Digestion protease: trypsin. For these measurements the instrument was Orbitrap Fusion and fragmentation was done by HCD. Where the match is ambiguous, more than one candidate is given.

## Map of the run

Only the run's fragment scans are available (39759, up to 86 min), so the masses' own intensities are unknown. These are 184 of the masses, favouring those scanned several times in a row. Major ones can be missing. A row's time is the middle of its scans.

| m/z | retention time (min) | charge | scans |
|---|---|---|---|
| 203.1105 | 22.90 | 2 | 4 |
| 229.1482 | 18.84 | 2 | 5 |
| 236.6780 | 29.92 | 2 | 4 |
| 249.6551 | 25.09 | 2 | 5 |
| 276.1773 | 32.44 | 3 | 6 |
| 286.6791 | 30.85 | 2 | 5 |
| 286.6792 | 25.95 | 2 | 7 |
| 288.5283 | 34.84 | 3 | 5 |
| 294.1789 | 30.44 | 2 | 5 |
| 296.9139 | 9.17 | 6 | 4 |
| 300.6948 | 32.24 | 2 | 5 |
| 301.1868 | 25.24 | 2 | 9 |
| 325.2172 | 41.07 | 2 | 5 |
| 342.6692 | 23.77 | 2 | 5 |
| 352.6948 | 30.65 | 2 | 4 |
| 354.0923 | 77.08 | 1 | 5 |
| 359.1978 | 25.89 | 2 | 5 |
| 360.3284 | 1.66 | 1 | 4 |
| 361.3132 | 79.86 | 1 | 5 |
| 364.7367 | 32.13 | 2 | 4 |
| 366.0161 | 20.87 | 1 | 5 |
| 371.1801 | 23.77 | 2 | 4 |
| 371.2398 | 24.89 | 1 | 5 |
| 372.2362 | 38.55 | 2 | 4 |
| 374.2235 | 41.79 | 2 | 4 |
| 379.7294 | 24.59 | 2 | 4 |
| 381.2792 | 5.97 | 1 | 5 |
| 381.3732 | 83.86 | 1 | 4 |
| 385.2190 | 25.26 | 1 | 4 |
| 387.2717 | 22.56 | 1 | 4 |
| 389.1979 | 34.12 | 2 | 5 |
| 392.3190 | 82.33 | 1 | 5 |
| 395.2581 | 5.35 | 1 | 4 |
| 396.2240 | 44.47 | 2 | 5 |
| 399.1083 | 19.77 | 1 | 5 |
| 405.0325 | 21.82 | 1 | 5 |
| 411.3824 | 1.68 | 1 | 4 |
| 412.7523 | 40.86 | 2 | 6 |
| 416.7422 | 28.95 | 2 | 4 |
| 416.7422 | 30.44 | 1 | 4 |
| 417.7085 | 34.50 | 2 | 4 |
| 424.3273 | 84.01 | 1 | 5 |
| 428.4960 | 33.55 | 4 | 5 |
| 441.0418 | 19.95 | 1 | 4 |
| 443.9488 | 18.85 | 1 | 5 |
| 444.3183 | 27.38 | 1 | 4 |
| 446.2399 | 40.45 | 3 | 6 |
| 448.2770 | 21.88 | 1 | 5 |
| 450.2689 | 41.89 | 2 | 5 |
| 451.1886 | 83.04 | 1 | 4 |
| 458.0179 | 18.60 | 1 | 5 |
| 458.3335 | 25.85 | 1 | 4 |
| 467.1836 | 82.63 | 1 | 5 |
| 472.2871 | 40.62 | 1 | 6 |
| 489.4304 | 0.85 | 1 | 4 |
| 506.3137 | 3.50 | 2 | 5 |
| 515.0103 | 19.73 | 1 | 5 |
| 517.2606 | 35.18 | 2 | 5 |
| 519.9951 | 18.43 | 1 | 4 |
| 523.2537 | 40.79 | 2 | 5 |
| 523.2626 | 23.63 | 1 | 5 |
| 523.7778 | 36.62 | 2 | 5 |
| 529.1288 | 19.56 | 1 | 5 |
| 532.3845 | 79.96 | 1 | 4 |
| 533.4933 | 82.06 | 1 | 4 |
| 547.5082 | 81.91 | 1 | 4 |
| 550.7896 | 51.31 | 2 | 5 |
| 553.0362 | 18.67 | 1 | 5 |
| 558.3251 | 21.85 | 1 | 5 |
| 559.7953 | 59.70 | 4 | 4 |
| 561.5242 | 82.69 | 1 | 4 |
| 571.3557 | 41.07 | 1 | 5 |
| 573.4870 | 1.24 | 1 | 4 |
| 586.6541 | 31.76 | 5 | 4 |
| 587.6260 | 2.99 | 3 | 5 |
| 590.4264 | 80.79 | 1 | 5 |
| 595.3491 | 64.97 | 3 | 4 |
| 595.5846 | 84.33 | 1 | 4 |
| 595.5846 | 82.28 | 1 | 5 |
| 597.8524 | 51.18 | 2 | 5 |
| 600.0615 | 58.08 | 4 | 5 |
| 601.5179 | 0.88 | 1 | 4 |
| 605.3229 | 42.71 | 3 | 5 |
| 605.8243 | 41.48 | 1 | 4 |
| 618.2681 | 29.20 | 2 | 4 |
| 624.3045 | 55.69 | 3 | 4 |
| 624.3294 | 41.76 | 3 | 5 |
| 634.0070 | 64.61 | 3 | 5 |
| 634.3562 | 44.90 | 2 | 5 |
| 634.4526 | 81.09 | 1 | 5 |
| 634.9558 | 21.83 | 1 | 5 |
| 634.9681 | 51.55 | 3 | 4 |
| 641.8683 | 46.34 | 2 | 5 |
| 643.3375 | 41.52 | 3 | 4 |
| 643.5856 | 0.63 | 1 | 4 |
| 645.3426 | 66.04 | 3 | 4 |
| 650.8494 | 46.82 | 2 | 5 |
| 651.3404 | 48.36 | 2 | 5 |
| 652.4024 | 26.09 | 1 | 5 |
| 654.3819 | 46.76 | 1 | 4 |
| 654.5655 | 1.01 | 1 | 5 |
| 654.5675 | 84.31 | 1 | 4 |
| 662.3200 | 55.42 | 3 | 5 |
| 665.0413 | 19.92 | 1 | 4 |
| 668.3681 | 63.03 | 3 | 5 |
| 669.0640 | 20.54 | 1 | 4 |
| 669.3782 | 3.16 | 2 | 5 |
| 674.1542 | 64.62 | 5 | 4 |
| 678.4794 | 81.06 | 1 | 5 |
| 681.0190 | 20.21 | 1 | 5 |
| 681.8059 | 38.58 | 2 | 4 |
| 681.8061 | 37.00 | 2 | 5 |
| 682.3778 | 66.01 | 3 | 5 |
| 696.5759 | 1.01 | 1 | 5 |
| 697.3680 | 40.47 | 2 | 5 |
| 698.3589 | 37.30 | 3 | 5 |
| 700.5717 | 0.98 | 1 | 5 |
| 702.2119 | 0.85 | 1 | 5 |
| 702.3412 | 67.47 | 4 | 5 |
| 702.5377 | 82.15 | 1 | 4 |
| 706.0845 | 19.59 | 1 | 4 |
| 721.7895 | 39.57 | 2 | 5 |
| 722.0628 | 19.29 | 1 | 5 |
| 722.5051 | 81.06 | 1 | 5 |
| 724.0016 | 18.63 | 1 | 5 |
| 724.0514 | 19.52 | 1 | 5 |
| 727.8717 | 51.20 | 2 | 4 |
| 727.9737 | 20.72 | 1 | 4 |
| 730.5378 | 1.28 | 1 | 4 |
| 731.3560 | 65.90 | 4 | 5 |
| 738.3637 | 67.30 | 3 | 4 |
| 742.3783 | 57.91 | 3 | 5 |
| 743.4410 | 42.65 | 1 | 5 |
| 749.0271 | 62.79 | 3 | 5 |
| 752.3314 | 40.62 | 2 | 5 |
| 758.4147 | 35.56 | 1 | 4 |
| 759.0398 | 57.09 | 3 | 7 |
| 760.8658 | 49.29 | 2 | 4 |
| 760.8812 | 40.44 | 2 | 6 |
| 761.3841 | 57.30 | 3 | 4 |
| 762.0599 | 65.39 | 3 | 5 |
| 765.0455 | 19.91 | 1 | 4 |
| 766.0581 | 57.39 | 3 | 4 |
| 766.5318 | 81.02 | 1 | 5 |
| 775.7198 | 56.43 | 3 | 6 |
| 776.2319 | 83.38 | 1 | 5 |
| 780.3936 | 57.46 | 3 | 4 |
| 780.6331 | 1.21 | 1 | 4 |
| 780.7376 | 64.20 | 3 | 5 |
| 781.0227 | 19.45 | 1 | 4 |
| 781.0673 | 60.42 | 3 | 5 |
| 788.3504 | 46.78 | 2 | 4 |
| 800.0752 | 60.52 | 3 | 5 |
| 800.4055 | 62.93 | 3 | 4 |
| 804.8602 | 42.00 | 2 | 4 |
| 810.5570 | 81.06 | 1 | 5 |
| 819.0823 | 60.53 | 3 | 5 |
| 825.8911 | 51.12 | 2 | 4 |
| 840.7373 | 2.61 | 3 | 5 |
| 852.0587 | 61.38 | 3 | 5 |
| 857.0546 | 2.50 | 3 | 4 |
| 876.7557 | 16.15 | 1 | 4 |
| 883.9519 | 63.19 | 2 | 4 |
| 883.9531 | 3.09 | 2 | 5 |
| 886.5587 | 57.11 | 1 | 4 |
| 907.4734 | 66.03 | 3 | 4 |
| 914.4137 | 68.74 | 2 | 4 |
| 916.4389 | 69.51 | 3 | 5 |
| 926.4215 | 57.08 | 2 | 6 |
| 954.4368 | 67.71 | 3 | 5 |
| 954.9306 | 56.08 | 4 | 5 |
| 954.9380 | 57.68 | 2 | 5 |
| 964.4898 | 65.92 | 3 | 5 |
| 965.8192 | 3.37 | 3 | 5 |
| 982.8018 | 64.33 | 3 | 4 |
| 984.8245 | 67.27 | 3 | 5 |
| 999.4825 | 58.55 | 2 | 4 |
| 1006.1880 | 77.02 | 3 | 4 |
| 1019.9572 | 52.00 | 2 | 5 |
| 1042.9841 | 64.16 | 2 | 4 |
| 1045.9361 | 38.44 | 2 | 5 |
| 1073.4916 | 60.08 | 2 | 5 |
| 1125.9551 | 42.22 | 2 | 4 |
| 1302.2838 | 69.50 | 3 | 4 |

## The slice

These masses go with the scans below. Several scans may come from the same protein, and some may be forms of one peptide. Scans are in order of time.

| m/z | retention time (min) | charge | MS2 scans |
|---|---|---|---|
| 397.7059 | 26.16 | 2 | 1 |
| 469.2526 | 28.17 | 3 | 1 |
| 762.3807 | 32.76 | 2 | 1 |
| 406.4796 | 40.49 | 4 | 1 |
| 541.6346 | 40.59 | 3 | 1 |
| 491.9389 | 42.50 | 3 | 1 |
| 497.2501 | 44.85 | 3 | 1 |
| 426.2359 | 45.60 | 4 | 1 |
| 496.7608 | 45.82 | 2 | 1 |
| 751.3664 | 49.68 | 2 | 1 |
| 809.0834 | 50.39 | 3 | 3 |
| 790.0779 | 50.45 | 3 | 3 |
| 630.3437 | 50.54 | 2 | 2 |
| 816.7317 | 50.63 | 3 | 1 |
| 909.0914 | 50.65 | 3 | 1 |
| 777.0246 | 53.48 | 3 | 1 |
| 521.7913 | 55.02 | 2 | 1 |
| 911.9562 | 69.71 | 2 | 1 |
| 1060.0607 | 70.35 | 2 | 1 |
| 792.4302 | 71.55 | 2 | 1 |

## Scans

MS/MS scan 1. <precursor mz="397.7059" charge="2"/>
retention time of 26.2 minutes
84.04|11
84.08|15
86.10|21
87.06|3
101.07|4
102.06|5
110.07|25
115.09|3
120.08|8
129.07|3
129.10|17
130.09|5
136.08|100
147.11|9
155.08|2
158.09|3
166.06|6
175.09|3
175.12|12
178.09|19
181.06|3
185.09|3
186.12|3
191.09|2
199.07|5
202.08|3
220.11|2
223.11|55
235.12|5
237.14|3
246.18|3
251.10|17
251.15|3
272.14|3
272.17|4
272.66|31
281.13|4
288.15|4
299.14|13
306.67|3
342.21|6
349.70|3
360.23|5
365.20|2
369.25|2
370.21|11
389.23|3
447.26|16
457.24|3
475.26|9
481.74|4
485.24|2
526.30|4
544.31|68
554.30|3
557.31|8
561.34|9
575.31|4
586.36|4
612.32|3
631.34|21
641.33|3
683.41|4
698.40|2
Peak assignments: 84.08: immonium K-NH3 | 87.06: immonium N | 129.10: y1-H2O | 130.09: y1-NH3 | 136.08: immonium Y | 147.11: y1 | 185.09: internal-SP | 202.08: internal-SN | 223.11: a2 | 246.18: y2 | 251.10: b2 | 272.66: y5 2+ | 281.13: internal-PSN-H2O | 299.14: internal-PSN | 360.23: y3 | 447.26: y4 | 526.30: y5-H2O | 544.31: y5 | 631.34: y6
Possible peptides:
  YSPSNVK (almost certain, 99%)

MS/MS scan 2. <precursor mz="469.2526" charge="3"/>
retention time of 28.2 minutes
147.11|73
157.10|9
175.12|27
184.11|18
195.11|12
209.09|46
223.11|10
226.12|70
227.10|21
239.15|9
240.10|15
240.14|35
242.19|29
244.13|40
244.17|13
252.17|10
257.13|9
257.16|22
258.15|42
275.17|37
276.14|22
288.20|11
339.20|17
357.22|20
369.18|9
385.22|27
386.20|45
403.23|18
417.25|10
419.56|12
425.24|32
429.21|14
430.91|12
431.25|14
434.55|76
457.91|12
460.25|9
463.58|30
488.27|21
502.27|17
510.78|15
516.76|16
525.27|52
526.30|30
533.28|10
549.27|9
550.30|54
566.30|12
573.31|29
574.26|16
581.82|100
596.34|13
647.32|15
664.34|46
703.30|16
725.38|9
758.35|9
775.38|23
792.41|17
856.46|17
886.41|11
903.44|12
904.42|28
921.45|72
Peak assignments: 147.11: y1 | 226.12: b2-H2O | 227.10: b2-NH3 | 242.19: internal-KL | 244.13: b2 | 257.13: internal-QQ | 257.16: y2-H2O | 258.15: y2-NH3 | 275.17: y2 | 276.14: internal-FQ | 339.20: b3-H2O | 357.22: b3 | 385.22: y3-H2O | 386.20: y3-NH3 | 403.23: y3 | 430.91: y10 3+ | 431.25: y10 3+ iso1 | 463.58: prec-NH3 3+ | 502.27: b8 2+ | 516.76: y8-NH3 2+ | 525.27: y8 2+ | 533.28: y4-NH3 | 550.30: y4 | 566.30: b9 2+ | 573.31: y9-NH3 2+ | 581.82: y9 2+ | 596.34: b5-H2O | 647.32: y5-NH3 | 664.34: y5 | 725.38: b6-NH3 | 775.38: y6-NH3 | 792.41: y6 | 856.46: b7 | 903.44: y7-H2O | 904.42: y7-NH3 | 921.45: y7
Possible peptides:
  DKLKEQNFQQK (almost certain, 99%)

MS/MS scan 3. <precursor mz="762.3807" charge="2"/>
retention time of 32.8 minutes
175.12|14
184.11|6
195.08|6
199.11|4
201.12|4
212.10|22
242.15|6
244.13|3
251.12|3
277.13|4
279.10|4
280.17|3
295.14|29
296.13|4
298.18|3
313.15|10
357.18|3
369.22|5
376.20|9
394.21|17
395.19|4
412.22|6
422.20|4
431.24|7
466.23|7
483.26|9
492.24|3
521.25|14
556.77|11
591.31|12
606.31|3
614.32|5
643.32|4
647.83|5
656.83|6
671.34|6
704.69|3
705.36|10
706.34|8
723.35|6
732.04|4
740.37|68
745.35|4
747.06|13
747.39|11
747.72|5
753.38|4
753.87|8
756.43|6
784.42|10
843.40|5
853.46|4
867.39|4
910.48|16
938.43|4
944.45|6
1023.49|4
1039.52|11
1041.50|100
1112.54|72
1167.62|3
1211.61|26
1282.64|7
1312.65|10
Peak assignments: 175.12: y1 | 184.11: a2 | 195.08: b2-NH3 | 199.11: internal-PT | 201.12: internal-TV | 212.10: b2 | 280.17: internal-PTV-H2O | 295.14: b3-H2O | 296.13: b3-NH3 | 298.18: internal-PTV | 313.15: b3 | 369.22: internal-PTVA | 394.21: b4-H2O | 395.19: b4-NH3 | 412.22: b4 | 422.20: y7 2+ | 466.23: b5-NH3 | 483.26: b5 | 492.24: y4 | 521.25: y9 2+ | 556.77: y10 2+ | 591.31: y5 | 606.31: y11 2+ | 647.83: y12-H2O 2+ | 656.83: y12 2+ | 705.36: y13 2+ | 706.34: y6 | 753.38: prec-H2O 2+ | 753.87: prec-NH3 2+ | 843.40: y7 | 944.45: y8 | 1023.49: y9-H2O | 1041.50: y9 | 1112.54: y10 | 1211.61: y11 | 1312.65: y12
Possible peptides:
  NPTVAPTHDVTTDR (highly likely, 90%)

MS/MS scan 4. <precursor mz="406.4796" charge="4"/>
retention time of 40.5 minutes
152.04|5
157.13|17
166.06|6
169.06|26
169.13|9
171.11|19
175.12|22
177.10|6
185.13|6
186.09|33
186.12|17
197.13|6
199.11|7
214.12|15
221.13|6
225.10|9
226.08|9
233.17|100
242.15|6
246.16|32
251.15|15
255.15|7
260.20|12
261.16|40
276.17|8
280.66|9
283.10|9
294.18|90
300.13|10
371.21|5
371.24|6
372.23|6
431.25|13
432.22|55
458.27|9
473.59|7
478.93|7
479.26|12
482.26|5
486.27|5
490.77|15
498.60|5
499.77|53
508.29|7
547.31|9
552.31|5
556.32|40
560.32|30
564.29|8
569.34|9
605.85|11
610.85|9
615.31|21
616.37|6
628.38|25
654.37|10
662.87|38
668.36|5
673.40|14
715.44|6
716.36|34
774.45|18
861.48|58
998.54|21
Peak assignments: 171.11: b2 | 175.12: y1 | 186.09: internal-GQ | 186.12: internal-KG | 214.12: internal-NV | 225.10: internal-HS | 246.16: y2 | 251.15: internal-LH | 280.66: y5 2+ | 300.13: internal-GQN | 371.21: y10 3+ | 431.25: y8 2+ | 432.22: y4 | 490.77: y9-H2O 2+ | 499.77: y9 2+ | 547.31: y10-H2O 2+ | 556.32: y10 2+ | 560.32: y5 | 605.85: y11 2+ | 654.37: y12-NH3 2+ | 662.87: y12 2+ | 673.40: y6 | 774.45: y7 | 861.48: y8 | 998.54: y9
Possible peptides:
  LGQNVLHSTLKGEAR (almost certain, 99%)

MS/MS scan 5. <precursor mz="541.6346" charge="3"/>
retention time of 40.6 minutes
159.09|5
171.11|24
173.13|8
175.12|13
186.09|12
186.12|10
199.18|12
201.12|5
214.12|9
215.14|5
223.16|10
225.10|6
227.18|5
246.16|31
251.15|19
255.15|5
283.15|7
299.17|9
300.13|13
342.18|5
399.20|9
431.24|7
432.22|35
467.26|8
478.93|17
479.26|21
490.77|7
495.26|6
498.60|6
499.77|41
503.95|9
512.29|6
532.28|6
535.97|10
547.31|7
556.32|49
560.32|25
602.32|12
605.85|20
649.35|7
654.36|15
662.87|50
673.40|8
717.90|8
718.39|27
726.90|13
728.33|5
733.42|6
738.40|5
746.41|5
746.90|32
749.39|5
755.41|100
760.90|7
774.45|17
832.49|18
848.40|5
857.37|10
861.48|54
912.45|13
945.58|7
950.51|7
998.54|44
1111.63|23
Same neutral mass as scan 4, at another charge and at about the same time. The peaks in common include that scan's y7, y8, y8 2+, y9, y9 2+, y10 2+, y11 2+ and y12 2+.
Peak assignments: 171.11: b2 | 175.12: y1 | 186.09: internal-GQ | 186.12: internal-KG | 214.12: internal-NV | 215.14: internal-TL | 223.16: internal-LH-CO | 225.10: internal-HS | 246.16: y2 | 251.15: internal-LH | 299.17: b3 | 300.13: internal-GQN | 342.18: internal-QNV | 399.20: internal-GQNV | 431.24: y8 2+ | 432.22: y4 | 490.77: y9-H2O 2+ | 495.26: b5-NH3 | 499.77: y9 2+ | 503.95: y14 3+ | 512.29: b5 | 535.97: prec-NH3 3+ | 547.31: y10-H2O 2+ | 556.32: y10 2+ | 560.32: y5 | 605.85: y11 2+ | 654.36: y12-NH3 2+ | 662.87: y12 2+ | 673.40: y6 | 717.90: y13-H2O 2+ | 718.39: y13-NH3 2+ | 726.90: y13 2+ | 746.41: y14-H2O 2+ | 746.90: y14-NH3 2+ | 755.41: y14 2+ | 774.45: y7 | 861.48: y8 | 950.51: b9 | 998.54: y9 | 1111.63: y10
Possible peptides:
  LGQNVLHSTLKGEAR (almost certain, 99%)

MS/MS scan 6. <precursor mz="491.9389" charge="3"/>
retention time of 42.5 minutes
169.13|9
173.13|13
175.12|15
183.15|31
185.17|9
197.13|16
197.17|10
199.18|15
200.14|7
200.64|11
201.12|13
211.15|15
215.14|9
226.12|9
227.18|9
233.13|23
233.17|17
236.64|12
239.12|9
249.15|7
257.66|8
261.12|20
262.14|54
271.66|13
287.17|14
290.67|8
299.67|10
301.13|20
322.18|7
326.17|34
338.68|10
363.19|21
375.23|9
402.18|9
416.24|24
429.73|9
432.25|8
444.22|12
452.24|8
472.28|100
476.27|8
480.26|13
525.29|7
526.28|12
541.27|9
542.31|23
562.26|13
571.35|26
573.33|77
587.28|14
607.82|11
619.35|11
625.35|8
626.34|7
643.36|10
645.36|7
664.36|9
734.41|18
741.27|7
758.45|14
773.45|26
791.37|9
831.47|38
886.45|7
Peak assignments: 236.64: y4 2+ | 262.14: y2 | 271.66: b4 2+ | 322.18: b5 2+ | 326.17: internal-PID | 375.23: y3 | 402.18: internal-YHT | 416.24: y7 2+ | 452.24: b7 2+ | 472.28: y4 | 525.29: b4-NH3 | 526.28: y9-H2O 2+ | 542.31: b4 | 571.35: y5 | 607.82: y10-H2O 2+ | 625.35: b5-H2O | 626.34: b5-NH3 | 643.36: b5 | 664.36: b11 2+ | 734.41: y6 | 831.47: y7 | 886.45: b7-NH3
Possible peptides:
  KIYHTPYVPIDK (almost certain, 99%)

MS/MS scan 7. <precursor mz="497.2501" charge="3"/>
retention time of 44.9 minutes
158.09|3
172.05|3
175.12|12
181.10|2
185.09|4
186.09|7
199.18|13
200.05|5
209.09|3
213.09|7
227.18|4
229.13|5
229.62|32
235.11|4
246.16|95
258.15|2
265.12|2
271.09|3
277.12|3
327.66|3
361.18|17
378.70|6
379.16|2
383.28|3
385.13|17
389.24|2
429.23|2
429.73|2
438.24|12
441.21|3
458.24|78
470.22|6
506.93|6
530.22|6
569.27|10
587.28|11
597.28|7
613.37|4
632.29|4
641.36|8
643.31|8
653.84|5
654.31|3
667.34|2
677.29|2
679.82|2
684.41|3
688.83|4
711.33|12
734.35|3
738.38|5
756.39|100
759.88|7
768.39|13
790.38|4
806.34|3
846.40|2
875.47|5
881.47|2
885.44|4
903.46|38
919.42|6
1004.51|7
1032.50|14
Peak assignments: 158.09: y1-NH3 | 175.12: y1 | 181.10: y3 2+ | 185.09: internal-PD-CO | 199.18: a2 | 213.09: internal-PD | 227.18: b2 | 229.13: y2-NH3 | 229.62: y4 2+ | 246.16: y2 | 277.12: internal-FE | 361.18: y3 | 378.70: b6 2+ | 383.28: b3 | 441.21: y4-NH3 | 458.24: y4 | 530.22: internal-REED | 569.27: y5-H2O | 587.28: y5 | 613.37: a5 | 632.29: y10 2+ | 641.36: b5 | 679.82: y11-H2O 2+ | 688.83: y11 2+ | 734.35: y6 | 738.38: b6-H2O | 756.39: b6 | 875.47: a7 | 903.46: b7 | 1004.51: a8 | 1032.50: b8
Possible peptides:
  LLREEDFEPDAR (almost certain, 99%)

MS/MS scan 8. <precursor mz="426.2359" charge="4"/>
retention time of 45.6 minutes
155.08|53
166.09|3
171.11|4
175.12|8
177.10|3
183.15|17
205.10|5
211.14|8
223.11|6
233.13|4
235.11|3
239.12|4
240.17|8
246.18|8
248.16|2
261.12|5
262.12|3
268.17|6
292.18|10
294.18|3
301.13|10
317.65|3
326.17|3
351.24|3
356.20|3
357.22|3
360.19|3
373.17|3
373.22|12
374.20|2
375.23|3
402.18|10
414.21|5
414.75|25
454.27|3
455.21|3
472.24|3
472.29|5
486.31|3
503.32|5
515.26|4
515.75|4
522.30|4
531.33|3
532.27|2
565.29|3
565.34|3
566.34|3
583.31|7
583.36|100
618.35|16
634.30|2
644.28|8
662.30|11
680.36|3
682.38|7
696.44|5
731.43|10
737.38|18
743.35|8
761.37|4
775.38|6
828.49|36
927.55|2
Peak assignments: 246.18: y2 | 326.17: internal-PID | 357.22: y3-H2O | 360.19: internal-PYV | 373.17: internal-DKE | 375.23: y3 | 402.18: internal-YHT | 414.21: b3 | 414.75: y7 2+ | 454.27: internal-PIDK | 472.24: internal-DKEV | 503.32: y4 | 515.26: b4 | 583.31: internal-PIDKE | 618.35: y5 | 682.38: internal-PIDKEV | 731.43: y6 | 775.38: b6 | 828.49: y7 | 927.55: y8
Possible peptides:
  IYHTPYVPIDKEVK (almost certain, 99%)

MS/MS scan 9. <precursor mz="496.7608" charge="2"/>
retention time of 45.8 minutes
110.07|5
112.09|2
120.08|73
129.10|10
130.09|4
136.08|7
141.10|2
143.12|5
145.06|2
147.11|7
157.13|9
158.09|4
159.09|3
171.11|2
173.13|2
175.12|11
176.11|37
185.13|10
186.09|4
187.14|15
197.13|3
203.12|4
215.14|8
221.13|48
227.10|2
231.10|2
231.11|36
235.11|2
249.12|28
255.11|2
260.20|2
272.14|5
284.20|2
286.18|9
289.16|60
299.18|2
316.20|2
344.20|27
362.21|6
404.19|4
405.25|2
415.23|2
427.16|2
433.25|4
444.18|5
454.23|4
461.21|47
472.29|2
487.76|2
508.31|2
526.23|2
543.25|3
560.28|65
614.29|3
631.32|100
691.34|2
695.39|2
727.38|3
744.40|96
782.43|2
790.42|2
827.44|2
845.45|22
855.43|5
Peak assignments: 112.09: immonium R-NH3 | 120.08: immonium F | 143.12: internal-AV-CO | 157.13: internal-LA-CO | 158.09: y1-NH3 | 171.11: internal-AV | 175.12: y1 | 185.13: internal-LA | 187.14: internal-TL-CO | 197.13: internal-TL-H2O | 215.14: internal-TL | 221.13: a2 | 231.11: b2-H2O | 249.12: b2 | 272.14: y2-NH3 | 284.20: internal-LAV | 286.18: internal-TLA | 289.16: y2 | 344.20: b3-H2O | 362.21: b3 | 404.19: y3 | 405.25: a4 | 415.23: b4-H2O | 433.25: b4 | 444.18: y4-NH3 | 461.21: y4 | 487.76: prec-H2O 2+ | 543.25: y5-NH3 | 560.28: y5 | 614.29: y6-NH3 | 631.32: y6 | 727.38: y7-NH3 | 744.40: y7 | 827.44: y8-H2O | 845.45: y8
Possible peptides:
  FTLAVGDNR (almost certain, 99%)

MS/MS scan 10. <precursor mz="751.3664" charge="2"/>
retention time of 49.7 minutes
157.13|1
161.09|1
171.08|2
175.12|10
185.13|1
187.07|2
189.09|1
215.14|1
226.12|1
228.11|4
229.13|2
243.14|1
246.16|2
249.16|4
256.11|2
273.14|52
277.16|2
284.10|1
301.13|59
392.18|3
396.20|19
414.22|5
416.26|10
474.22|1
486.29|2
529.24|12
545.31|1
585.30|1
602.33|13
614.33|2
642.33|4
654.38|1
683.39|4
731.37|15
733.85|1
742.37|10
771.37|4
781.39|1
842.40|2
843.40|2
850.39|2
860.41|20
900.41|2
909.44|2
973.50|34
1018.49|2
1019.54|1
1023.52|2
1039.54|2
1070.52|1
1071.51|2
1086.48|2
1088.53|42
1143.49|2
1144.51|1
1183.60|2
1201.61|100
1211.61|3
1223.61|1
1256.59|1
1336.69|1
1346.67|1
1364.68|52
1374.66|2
Peak assignments: 157.13: internal-LA-CO | 175.12: y1 | 185.13: internal-LA | 187.07: internal-EG | 215.14: internal-LE-CO | 229.13: y2-NH3 | 243.14: internal-LE | 246.16: y2 | 249.16: internal-YL-CO | 273.14: a2 | 277.16: internal-YL | 301.13: b2 | 392.18: internal-YLD | 396.20: b3-H2O | 414.22: b3 | 416.26: y4 | 529.24: b4 | 545.31: y5 | 585.30: y6-NH3 | 602.33: y6 | 614.33: a5 | 642.33: b5 | 731.37: y7 | 742.37: prec-H2O 2+ | 771.37: b6 | 842.40: y8-H2O | 860.41: y8 | 900.41: b7 | 973.50: y9 | 1070.52: y10-H2O | 1071.51: y10-NH3 | 1086.48: b9 | 1088.53: y10 | 1143.49: b10 | 1183.60: y11-H2O | 1201.61: y11 | 1256.59: b11 | 1346.67: y12-H2O | 1364.68: y12
Possible peptides:
  HYLDLEEGEGLAR (almost certain, 99%)

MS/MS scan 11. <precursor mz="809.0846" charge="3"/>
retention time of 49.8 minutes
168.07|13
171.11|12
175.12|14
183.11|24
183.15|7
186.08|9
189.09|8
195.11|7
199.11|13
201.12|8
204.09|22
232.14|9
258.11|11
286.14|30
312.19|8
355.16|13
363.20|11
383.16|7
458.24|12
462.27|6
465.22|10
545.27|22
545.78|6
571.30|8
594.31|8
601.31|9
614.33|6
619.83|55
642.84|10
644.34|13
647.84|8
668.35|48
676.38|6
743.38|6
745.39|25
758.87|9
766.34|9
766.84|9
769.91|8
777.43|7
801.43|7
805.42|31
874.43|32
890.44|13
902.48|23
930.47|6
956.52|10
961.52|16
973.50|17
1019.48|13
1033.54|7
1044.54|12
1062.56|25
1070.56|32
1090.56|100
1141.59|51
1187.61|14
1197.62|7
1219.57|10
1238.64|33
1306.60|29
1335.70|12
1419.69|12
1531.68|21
Peak assignments: 171.11: b1 | 175.12: y1 | 183.11: internal-TV-H2O | 195.11: internal-PP | 201.12: internal-TV | 232.14: y2 | 286.14: b2 | 363.20: internal-PPPA | 458.24: y4 | 462.27: internal-PPPAV | 545.27: y5 | 545.78: b9 2+ | 571.30: y11 2+ | 594.31: b10 2+ | 619.83: y12 2+ | 642.84: b11 2+ | 644.34: y6 | 668.35: y13 2+ | 676.38: internal-PRPPVE | 745.39: y7 | 874.43: y8 | 961.52: b8 | 973.50: y9 | 1044.54: y10 | 1062.56: a9 | 1070.56: y20 2+ | 1090.56: b9 | 1141.59: y11 | 1187.61: b10 | 1238.64: y12 | 1335.70: y13
Possible peptides:
  [Carbamidomethyl]-LDPRPPVEEPPPAVETVSPEGR (more likely than not, 80%)
  LD[Carbamidomethyl]PRPPVEEPPPAVETVSPEGR (less likely, 10%)
Localization is not certain.

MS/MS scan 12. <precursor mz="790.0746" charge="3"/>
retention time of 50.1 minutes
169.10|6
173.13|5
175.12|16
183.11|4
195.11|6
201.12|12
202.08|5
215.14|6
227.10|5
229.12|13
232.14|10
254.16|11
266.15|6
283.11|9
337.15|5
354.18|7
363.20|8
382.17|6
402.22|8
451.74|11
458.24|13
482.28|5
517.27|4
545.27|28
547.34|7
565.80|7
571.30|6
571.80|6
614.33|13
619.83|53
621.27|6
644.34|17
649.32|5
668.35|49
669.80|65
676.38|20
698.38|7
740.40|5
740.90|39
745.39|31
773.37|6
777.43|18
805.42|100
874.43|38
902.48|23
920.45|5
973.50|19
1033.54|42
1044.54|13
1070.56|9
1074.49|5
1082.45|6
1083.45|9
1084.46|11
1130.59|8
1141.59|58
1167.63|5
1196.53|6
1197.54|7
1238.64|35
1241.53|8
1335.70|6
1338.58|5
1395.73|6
Peak assignments: 169.10: internal-PA | 175.12: y1 | 195.11: internal-PP | 201.12: a2 | 227.10: internal-EP | 229.12: b2 | 232.14: y2 | 254.16: internal-PR | 266.15: internal-PPA | 363.20: internal-PPPA | 458.24: y4 | 482.28: b4 | 517.27: b9 2+ | 545.27: y5 | 547.34: internal-PRPPV | 565.80: b10 2+ | 571.30: y11 2+ | 571.80: y11 2+ iso1 | 614.33: b11 2+ | 619.83: y12 2+ | 644.34: y6 | 649.32: internal-PPVEEP | 668.35: y13 2+ | 676.38: b6 | 698.38: b13 2+ | 745.39: y7 | 874.43: y8 | 973.50: y9 | 1033.54: b9 | 1044.54: y10 | 1070.56: y20 2+ | 1130.59: b10 | 1141.59: y11 | 1238.64: y12 | 1335.70: y13 | 1395.73: b13
Possible peptides:
  LDPRPPVEEPPPAVETVSPEGR (almost certain, 98%)

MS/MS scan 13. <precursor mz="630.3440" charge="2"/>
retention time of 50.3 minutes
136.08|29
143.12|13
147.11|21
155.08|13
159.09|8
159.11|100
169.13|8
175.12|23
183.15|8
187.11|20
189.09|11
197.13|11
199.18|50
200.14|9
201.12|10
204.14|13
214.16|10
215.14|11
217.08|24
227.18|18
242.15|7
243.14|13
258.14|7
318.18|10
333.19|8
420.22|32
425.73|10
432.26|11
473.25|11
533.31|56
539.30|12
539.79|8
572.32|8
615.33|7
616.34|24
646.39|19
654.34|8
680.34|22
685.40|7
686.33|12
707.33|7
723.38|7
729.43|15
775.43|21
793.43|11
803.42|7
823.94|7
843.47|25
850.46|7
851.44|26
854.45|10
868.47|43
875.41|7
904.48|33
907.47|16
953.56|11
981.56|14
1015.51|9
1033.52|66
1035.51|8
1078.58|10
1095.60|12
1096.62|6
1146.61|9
Peak assignments: 175.12: y1 | 199.18: a2 | 227.18: b2 | 258.14: internal-VSA | 333.19: y3 | 432.26: y4 | 533.31: y5 | 646.39: y6 | 775.43: y7 | 904.48: y8 | 1015.51: y9-H2O | 1033.52: y9 | 1146.61: y10
Possible peptides:
  LLEEELTVSAR (almost certain, 99%)
Probably mixed in: QISRPSAAGINLM[Oxidation]IGSTR, charge 3, m/z 630.01; its peaks: 242.15: b2 | 420.22: y4 | 680.34: y6 | 793.43: y7 | 868.47: b9 | 907.47: y8 | 981.56: b10 | 1095.60: b11

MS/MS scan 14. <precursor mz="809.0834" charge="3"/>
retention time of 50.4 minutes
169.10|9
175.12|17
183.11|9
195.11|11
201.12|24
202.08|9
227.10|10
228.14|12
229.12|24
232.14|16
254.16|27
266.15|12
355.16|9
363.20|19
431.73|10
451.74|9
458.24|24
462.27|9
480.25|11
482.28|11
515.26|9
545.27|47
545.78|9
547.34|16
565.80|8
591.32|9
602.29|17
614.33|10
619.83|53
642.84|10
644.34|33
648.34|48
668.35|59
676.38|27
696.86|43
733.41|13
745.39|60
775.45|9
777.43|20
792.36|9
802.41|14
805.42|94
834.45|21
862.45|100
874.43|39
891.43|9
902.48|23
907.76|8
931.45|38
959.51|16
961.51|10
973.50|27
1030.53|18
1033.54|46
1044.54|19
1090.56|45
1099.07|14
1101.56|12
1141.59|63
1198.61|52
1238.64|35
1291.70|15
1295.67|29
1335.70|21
Relative to scan 12, the neutral mass is about 57.03 Da heavier. The peaks in common include that scan's y8, y9, y10, y11, y12, y12 2+, y13 and y13 2+. Moved by the same mass, divided by the ion's charge: scan 12's b9 to 1090.56, b9 2+ to 545.78, b11 2+ to 642.84, y20 2+ to 1099.07.
Peak assignments: 169.10: internal-PA | 175.12: y1 | 195.11: internal-PP | 201.12: a2 | 227.10: internal-EP | 229.12: b2 | 232.14: y2 | 254.16: internal-PR | 266.15: internal-PPA | 363.20: internal-PPPA | 458.24: y4 | 462.27: internal-PPPAV | 482.28: b4 | 545.27: y5 | 545.78: b9 2+ | 547.34: internal-PRPPV | 591.32: internal-PPPAVE | 619.83: y12 2+ | 642.84: b11 2+ | 644.34: y6 | 668.35: y13 2+ | 676.38: b6 | 745.39: y7 | 775.45: b7 | 874.43: y8 | 961.51: b8 | 973.50: y9 | 1044.54: y10 | 1090.56: b9 | 1099.07: y20 2+ | 1141.59: y11 | 1238.64: y12 | 1335.70: y13
Possible peptides:
  LDPRPPVE[Carbamidomethyl]EPPPAVETVSPEGR (highly likely, 85%)

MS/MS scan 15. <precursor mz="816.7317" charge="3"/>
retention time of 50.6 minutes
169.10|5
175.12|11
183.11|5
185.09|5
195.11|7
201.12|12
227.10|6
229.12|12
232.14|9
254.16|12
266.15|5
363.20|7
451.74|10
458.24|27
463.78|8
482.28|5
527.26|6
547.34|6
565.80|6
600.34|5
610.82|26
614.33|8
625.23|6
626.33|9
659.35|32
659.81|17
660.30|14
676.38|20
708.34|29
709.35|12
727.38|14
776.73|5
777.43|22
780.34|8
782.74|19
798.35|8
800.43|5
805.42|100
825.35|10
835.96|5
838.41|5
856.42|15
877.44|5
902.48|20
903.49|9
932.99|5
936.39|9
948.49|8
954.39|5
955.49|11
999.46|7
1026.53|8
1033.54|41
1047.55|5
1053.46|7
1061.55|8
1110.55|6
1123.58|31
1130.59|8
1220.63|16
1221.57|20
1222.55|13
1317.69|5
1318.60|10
Relative to scan 12, the neutral mass is about 79.97 Da heavier. Recurring here: scan 12's b6, b9, b10, b10 2+, b11 2+, y1, y2 and y4. Moved by the same mass: that scan's y5 to 625.23, y7 to 825.35, y8 to 954.39, y9 to 1053.46, y11 to 1221.57.
Peak assignments: 169.10: internal-PA | 175.12: y1 | 195.11: internal-PP | 201.12: a2 | 227.10: internal-EP | 229.12: b2 | 232.14: y2 | 254.16: internal-PR | 266.15: internal-PPA | 363.20: internal-PPPA | 458.24: y4 | 482.28: b4 | 527.26: y5-H3PO4 | 547.34: internal-PRPPV | 565.80: b10 2+ | 610.82: y12-H3PO4 2+ | 614.33: b11 2+ | 625.23: y5 | 626.33: y6-H3PO4 | 659.81: y12 2+ | 676.38: b6 | 708.34: y13 2+ | 727.38: y7-H3PO4 | 825.35: y7 | 856.42: y8-H3PO4 | 936.39: y8-H2O | 954.39: y8 | 955.49: y9-H3PO4 | 1026.53: y10-H3PO4 | 1033.54: b9 | 1053.46: y9 | 1061.55: y20-H3PO4 2+ | 1110.55: y20 2+ | 1123.58: y11-H3PO4 | 1130.59: b10 | 1220.63: y12-H3PO4 | 1221.57: y11 | 1317.69: y13-H3PO4 | 1318.60: y12
Possible peptides:
  LDPRPPVEEPPPAVETVS[Phospho]PEGR (almost certain, 98%)

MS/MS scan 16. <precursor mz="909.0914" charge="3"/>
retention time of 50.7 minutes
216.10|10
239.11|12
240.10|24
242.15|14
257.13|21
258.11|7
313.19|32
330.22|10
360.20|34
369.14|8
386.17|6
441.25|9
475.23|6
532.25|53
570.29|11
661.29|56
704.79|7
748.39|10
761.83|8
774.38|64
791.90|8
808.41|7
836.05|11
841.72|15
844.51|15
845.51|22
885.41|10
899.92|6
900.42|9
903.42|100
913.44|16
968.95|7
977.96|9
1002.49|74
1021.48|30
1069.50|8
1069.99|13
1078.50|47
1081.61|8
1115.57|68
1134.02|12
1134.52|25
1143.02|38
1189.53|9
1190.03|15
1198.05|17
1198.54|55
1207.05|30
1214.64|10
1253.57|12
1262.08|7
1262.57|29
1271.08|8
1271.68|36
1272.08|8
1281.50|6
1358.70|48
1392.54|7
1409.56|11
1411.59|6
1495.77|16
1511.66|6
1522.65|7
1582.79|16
Peak assignments: 240.10: internal-QE-H2O | 242.15: internal-LQ | 257.13: internal-QQ | 258.11: internal-QE | 313.19: b3 | 360.20: y3 | 386.17: internal-QQE | 441.25: b4 | 475.23: y4 | 532.25: y5 | 570.29: b5 | 661.29: y6 | 748.39: y14 2+ | 774.38: y7 | 791.90: y15 2+ | 885.41: y8-H2O | 900.42: b8 | 903.42: y8 | 913.44: y17 2+ | 968.95: y18-H2O 2+ | 977.96: y18 2+ | 1002.49: y9 | 1021.48: y19 2+ | 1069.50: y20-H2O 2+ | 1069.99: y20-NH3 2+ | 1078.50: y20 2+ | 1115.57: y10 | 1134.02: y21-H2O 2+ | 1134.52: y21-NH3 2+ | 1143.02: y21 2+ | 1198.05: y22-H2O 2+ | 1198.54: y22-NH3 2+ | 1207.05: y22 2+ | 1214.64: y11 | 1262.08: y23-H2O 2+ | 1262.57: y23-NH3 2+ | 1271.08: y23 2+ | 1271.68: y12 | 1358.70: y13 | 1495.77: y14 | 1582.79: y15
Possible peptides:
  ALQQENSENESHSGVLVELEGDNAR (almost certain, 99%)

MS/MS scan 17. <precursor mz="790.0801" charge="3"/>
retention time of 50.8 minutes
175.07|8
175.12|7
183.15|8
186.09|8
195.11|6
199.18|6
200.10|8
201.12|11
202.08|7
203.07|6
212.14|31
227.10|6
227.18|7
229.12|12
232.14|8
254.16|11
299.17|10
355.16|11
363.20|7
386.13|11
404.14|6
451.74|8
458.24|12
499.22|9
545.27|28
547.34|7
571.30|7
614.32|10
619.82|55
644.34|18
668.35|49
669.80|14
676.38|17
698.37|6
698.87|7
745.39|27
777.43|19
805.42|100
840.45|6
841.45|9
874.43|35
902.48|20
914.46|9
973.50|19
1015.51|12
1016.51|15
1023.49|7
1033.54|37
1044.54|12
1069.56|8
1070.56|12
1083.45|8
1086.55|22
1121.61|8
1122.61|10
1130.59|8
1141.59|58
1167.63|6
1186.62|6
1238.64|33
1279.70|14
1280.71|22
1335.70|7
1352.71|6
The same precursor as scan 12. Recurring here: that scan's y10, y11, y11 2+, y12, y12 2+, y13, y13 2+ and y20 2+.
Peak assignments: 175.12: y1 | 195.11: internal-PP | 201.12: a2 | 227.10: internal-EP | 229.12: b2 | 232.14: y2 | 254.16: internal-PR | 363.20: internal-PPPA | 458.24: y4 | 545.27: y5 | 547.34: internal-PRPPV | 571.30: y11 2+ | 614.32: b11 2+ | 619.82: y12 2+ | 644.34: y6 | 668.35: y13 2+ | 676.38: b6 | 698.37: b13 2+ | 698.87: b13 2+ iso1 | 745.39: y7 | 874.43: y8 | 973.50: y9 | 1016.51: b9-NH3 | 1033.54: b9 | 1044.54: y10 | 1070.56: y20 2+ | 1130.59: b10 | 1141.59: y11 | 1238.64: y12 | 1335.70: y13
Possible peptides:
  LDPRPPVEEPPPAVETVSPEGR (almost certain, 99%)

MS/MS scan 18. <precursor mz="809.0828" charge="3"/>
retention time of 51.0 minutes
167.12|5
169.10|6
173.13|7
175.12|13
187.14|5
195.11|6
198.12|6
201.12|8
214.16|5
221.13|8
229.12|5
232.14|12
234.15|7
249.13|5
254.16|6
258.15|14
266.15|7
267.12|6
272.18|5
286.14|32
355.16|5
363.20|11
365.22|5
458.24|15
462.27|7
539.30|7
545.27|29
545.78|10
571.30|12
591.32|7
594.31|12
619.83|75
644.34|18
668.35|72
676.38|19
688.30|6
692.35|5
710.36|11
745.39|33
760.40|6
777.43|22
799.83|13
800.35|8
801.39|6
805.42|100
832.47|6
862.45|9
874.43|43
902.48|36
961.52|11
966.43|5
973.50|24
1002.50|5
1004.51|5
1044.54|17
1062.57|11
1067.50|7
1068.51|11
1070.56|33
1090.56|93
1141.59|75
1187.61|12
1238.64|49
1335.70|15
The same precursor as scan 14. A modification may sit on another residue here, which would move the fragments between the two sites. The peaks in common include that scan's y8, y9, y10, y11, y12, y12 2+, y13 and y13 2+.
Peak assignments: 167.12: internal-PP-CO | 169.10: internal-PA | 173.13: internal-TV-CO | 175.12: y1 | 195.11: internal-PP | 201.12: internal-TV | 229.12: internal-VE | 232.14: y2 | 254.16: internal-PR | 258.15: a2 | 266.15: internal-PPA | 286.14: b2 | 363.20: internal-PPPA | 365.22: internal-PPAV | 458.24: y4 | 462.27: internal-PPPAV | 539.30: b4 | 545.27: y5 | 545.78: b9 2+ | 571.30: y11 2+ | 591.32: internal-PPPAVE | 594.31: b10 2+ | 619.83: y12 2+ | 644.34: y6 | 668.35: y13 2+ | 676.38: internal-PRPPVE | 745.39: y7 | 832.47: b7 | 874.43: y8 | 961.52: b8 | 973.50: y9 | 1044.54: y10 | 1062.57: a9 | 1070.56: y20 2+ | 1090.56: b9 | 1141.59: y11 | 1187.61: b10 | 1238.64: y12 | 1335.70: y13
Possible peptides:
  [Carbamidomethyl]-LDPRPPVEEPPPAVETVSPEGR (about even, 60%)
  LD[Carbamidomethyl]PRPPVEEPPPAVETVSPEGR (less likely, 10%)
Localization is not certain.

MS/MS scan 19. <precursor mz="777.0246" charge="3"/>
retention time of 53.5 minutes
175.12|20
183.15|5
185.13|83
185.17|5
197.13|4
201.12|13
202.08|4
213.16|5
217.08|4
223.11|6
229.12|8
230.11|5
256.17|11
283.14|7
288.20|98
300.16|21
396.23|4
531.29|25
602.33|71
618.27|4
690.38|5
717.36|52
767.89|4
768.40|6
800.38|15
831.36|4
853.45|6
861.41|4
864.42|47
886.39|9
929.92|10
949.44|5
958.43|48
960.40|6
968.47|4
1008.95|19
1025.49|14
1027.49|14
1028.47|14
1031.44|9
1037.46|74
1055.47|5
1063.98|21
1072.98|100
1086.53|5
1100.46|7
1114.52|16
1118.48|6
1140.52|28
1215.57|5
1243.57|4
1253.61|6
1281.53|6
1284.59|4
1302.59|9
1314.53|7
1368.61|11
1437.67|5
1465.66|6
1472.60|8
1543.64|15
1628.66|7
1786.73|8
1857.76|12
Peak assignments: 175.12: y1 | 185.13: b2 | 201.12: internal-DL-CO | 202.08: internal-GSG | 217.08: internal-ES | 229.12: internal-DL | 230.11: internal-AGT | 256.17: b3 | 288.20: y2 | 300.16: internal-ADL | 396.23: b5-H2O | 531.29: y5 | 602.33: y6 | 717.36: y7 | 800.38: y14 2+ | 864.42: y8 | 886.39: y16 2+ | 929.92: y17 2+ | 958.43: y18 2+ | 1008.95: y19 2+ | 1027.49: y9 | 1028.47: y20-H2O 2+ | 1037.46: y20 2+ | 1063.98: y21-H2O 2+ | 1072.98: y21 2+ | 1086.53: b12 | 1114.52: y10 | 1215.57: b13 | 1243.57: y11 | 1284.59: b14-H2O | 1302.59: b14 | 1437.67: a15 | 1465.66: b15
Possible peptides:
  ALAGTGSGDREAESYFDAGADLR (almost certain, 99%)

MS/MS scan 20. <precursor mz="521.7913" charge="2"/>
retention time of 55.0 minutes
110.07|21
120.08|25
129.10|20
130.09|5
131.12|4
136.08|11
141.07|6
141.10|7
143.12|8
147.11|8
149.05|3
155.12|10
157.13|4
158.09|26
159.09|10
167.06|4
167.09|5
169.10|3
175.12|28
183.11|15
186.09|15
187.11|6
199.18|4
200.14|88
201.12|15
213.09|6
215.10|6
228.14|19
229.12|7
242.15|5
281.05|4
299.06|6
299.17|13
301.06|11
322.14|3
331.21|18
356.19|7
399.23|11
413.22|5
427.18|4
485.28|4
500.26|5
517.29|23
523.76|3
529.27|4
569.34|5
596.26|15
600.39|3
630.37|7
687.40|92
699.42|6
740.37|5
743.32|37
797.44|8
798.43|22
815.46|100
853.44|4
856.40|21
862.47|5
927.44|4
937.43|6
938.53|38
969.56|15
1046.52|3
Peak assignments: 158.09: y1-NH3 | 159.09: immonium W | 175.12: y1 | 186.09: internal-QG | 200.14: a2 | 228.14: b2 | 242.15: internal-LQ | 299.17: internal-LQG | 331.21: y3 | 356.19: b3 | 413.22: b4 | 500.26: y4-NH3 | 517.29: y4 | 630.37: y5 | 687.40: y6 | 798.43: y7-NH3 | 815.46: y7
Possible peptides:
  NLQGLWGVR (almost certain, 99%)

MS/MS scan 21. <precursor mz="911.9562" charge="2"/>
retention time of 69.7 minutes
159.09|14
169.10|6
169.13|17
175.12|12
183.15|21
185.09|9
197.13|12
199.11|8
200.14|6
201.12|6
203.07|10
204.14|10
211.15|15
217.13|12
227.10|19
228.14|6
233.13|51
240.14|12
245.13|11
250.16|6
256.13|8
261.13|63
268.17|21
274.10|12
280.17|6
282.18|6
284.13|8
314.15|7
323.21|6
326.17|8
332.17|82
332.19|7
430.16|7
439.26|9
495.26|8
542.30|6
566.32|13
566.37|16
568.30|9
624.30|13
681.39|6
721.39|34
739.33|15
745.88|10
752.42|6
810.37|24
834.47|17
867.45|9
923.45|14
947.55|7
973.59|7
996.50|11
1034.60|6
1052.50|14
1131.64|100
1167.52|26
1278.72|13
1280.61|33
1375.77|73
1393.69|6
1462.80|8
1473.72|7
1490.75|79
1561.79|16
Peak assignments: 175.12: y1 | 203.07: b2 | 274.10: b3 | 430.16: b5-H2O | 542.30: internal-PFPSL | 566.32: y11 2+ | 721.39: y7 | 834.47: y8 | 947.55: y9 | 1131.64: y11 | 1278.72: y12 | 1375.77: y13 | 1462.80: y14
Possible peptides:
  SDASSPFPSLIGSLTSTR (highly likely, 90%)

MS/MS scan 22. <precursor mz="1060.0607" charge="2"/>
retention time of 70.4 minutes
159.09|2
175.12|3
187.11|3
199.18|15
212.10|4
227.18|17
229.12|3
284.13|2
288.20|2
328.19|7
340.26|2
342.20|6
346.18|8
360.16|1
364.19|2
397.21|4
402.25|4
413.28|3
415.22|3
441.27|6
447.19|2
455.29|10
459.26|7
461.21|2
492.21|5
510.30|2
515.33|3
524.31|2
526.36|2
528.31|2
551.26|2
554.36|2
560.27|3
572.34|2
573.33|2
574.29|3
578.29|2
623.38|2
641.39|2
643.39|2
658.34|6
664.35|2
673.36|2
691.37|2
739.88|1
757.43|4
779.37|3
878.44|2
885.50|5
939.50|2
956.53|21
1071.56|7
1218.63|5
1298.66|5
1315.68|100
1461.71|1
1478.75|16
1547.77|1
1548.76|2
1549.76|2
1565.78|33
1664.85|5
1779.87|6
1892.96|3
Peak assignments: 175.12: y1 | 187.11: internal-VS | 199.18: a2 | 227.18: b2 | 229.12: internal-LD | 288.20: y2 | 328.19: internal-LDV | 340.26: b3 | 342.20: internal-ILD | 360.16: internal-PFD | 402.25: y3 | 415.22: internal-LDVS | 441.27: internal-ILDV | 455.29: b4 | 515.33: y4 | 526.36: a5 | 554.36: b5 | 623.38: b6-H2O | 641.39: b6 | 643.39: y5 | 658.34: y11 2+ | 739.88: y12 2+ | 757.43: y6 | 885.50: y7 | 956.53: y8 | 1071.56: y9 | 1218.63: y10 | 1298.66: y11-NH3 | 1315.68: y11 | 1461.71: y12-NH3 | 1478.75: y12 | 1547.77: y13-H2O | 1548.76: y13-NH3 | 1549.76: y13-NH3 iso1 | 1565.78: y13 | 1664.85: y14 | 1779.87: y15 | 1892.96: y16
Possible peptides:
  LILDVSYPFDAQNQLNLR (almost certain, 99%)

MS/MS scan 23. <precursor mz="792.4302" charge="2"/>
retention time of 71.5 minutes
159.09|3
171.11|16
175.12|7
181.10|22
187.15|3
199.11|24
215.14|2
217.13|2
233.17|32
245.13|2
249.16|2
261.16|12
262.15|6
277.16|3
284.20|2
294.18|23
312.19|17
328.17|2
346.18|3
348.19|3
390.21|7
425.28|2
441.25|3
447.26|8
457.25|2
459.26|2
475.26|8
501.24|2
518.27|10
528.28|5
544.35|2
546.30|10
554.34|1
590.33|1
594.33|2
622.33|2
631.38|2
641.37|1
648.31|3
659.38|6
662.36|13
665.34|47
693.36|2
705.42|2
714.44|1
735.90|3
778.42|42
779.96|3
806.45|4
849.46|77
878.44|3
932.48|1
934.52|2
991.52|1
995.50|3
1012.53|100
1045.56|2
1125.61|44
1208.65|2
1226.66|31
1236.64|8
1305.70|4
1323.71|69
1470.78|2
Peak assignments: 171.11: internal-PT-CO | 175.12: y1 | 181.10: internal-PT-H2O | 187.15: internal-TL-CO | 199.11: internal-PT | 215.14: internal-TL | 217.13: internal-FP-CO | 233.17: a2 | 245.13: internal-FP | 249.16: internal-LY-CO | 261.16: b2 | 262.15: y2 | 277.16: internal-LY | 294.18: internal-PTL-H2O | 312.19: internal-PTL | 328.17: internal-FPT-H2O | 346.18: internal-FPT | 348.19: internal-LYA | 390.21: y3 | 441.25: b4-H2O | 459.26: b4 | 475.26: internal-PTLY | 501.24: y4-NH3 | 518.27: y4 | 546.30: internal-PTLYA | 554.34: b5-H2O | 648.31: y5-NH3 | 659.38: internal-PTLYAI | 662.36: y11 2+ | 665.34: y5 | 735.90: y12 2+ | 778.42: y6 | 806.45: b7 | 849.46: y7 | 995.50: y8-NH3 | 1012.53: y8 | 1125.61: y9 | 1208.65: y10-H2O | 1226.66: y10 | 1305.70: b11-NH3 | 1323.71: y11 | 1470.78: y12
Possible peptides:
  IFPTLYAIFQQSR (almost certain, 99%)

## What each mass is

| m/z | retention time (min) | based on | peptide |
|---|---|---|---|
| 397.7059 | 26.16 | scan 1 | YSPSNVK |
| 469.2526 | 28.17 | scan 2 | DKLKEQNFQQK |
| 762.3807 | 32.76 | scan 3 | NPTVAPTHDVTTDR |
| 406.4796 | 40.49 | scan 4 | LGQNVLHSTLKGEAR |
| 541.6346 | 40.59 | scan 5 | LGQNVLHSTLKGEAR |
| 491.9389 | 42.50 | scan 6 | KIYHTPYVPIDK |
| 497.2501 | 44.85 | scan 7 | LLREEDFEPDAR |
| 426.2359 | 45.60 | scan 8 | IYHTPYVPIDKEVK |
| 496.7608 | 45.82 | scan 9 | FTLAVGDNR |
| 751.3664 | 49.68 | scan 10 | HYLDLEEGEGLAR |
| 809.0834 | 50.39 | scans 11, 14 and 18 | LDPRPPVE[Carbamidomethyl]EPPPAVETVSPEGR |
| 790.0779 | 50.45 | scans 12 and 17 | LDPRPPVEEPPPAVETVSPEGR |
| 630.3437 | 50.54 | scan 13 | LLEEELTVSAR |
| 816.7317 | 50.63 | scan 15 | LDPRPPVEEPPPAVETVS[Phospho]PEGR |
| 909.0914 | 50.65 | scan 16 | ALQQENSENESHSGVLVELEGDNAR |
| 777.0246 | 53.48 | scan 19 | ALAGTGSGDREAESYFDAGADLR |
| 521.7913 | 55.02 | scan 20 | NLQGLWGVR |
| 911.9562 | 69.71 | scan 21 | SDASSPFPSLIGSLTSTR |
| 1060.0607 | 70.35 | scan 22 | LILDVSYPFDAQNQLNLR |
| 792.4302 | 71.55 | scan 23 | IFPTLYAIFQQSR |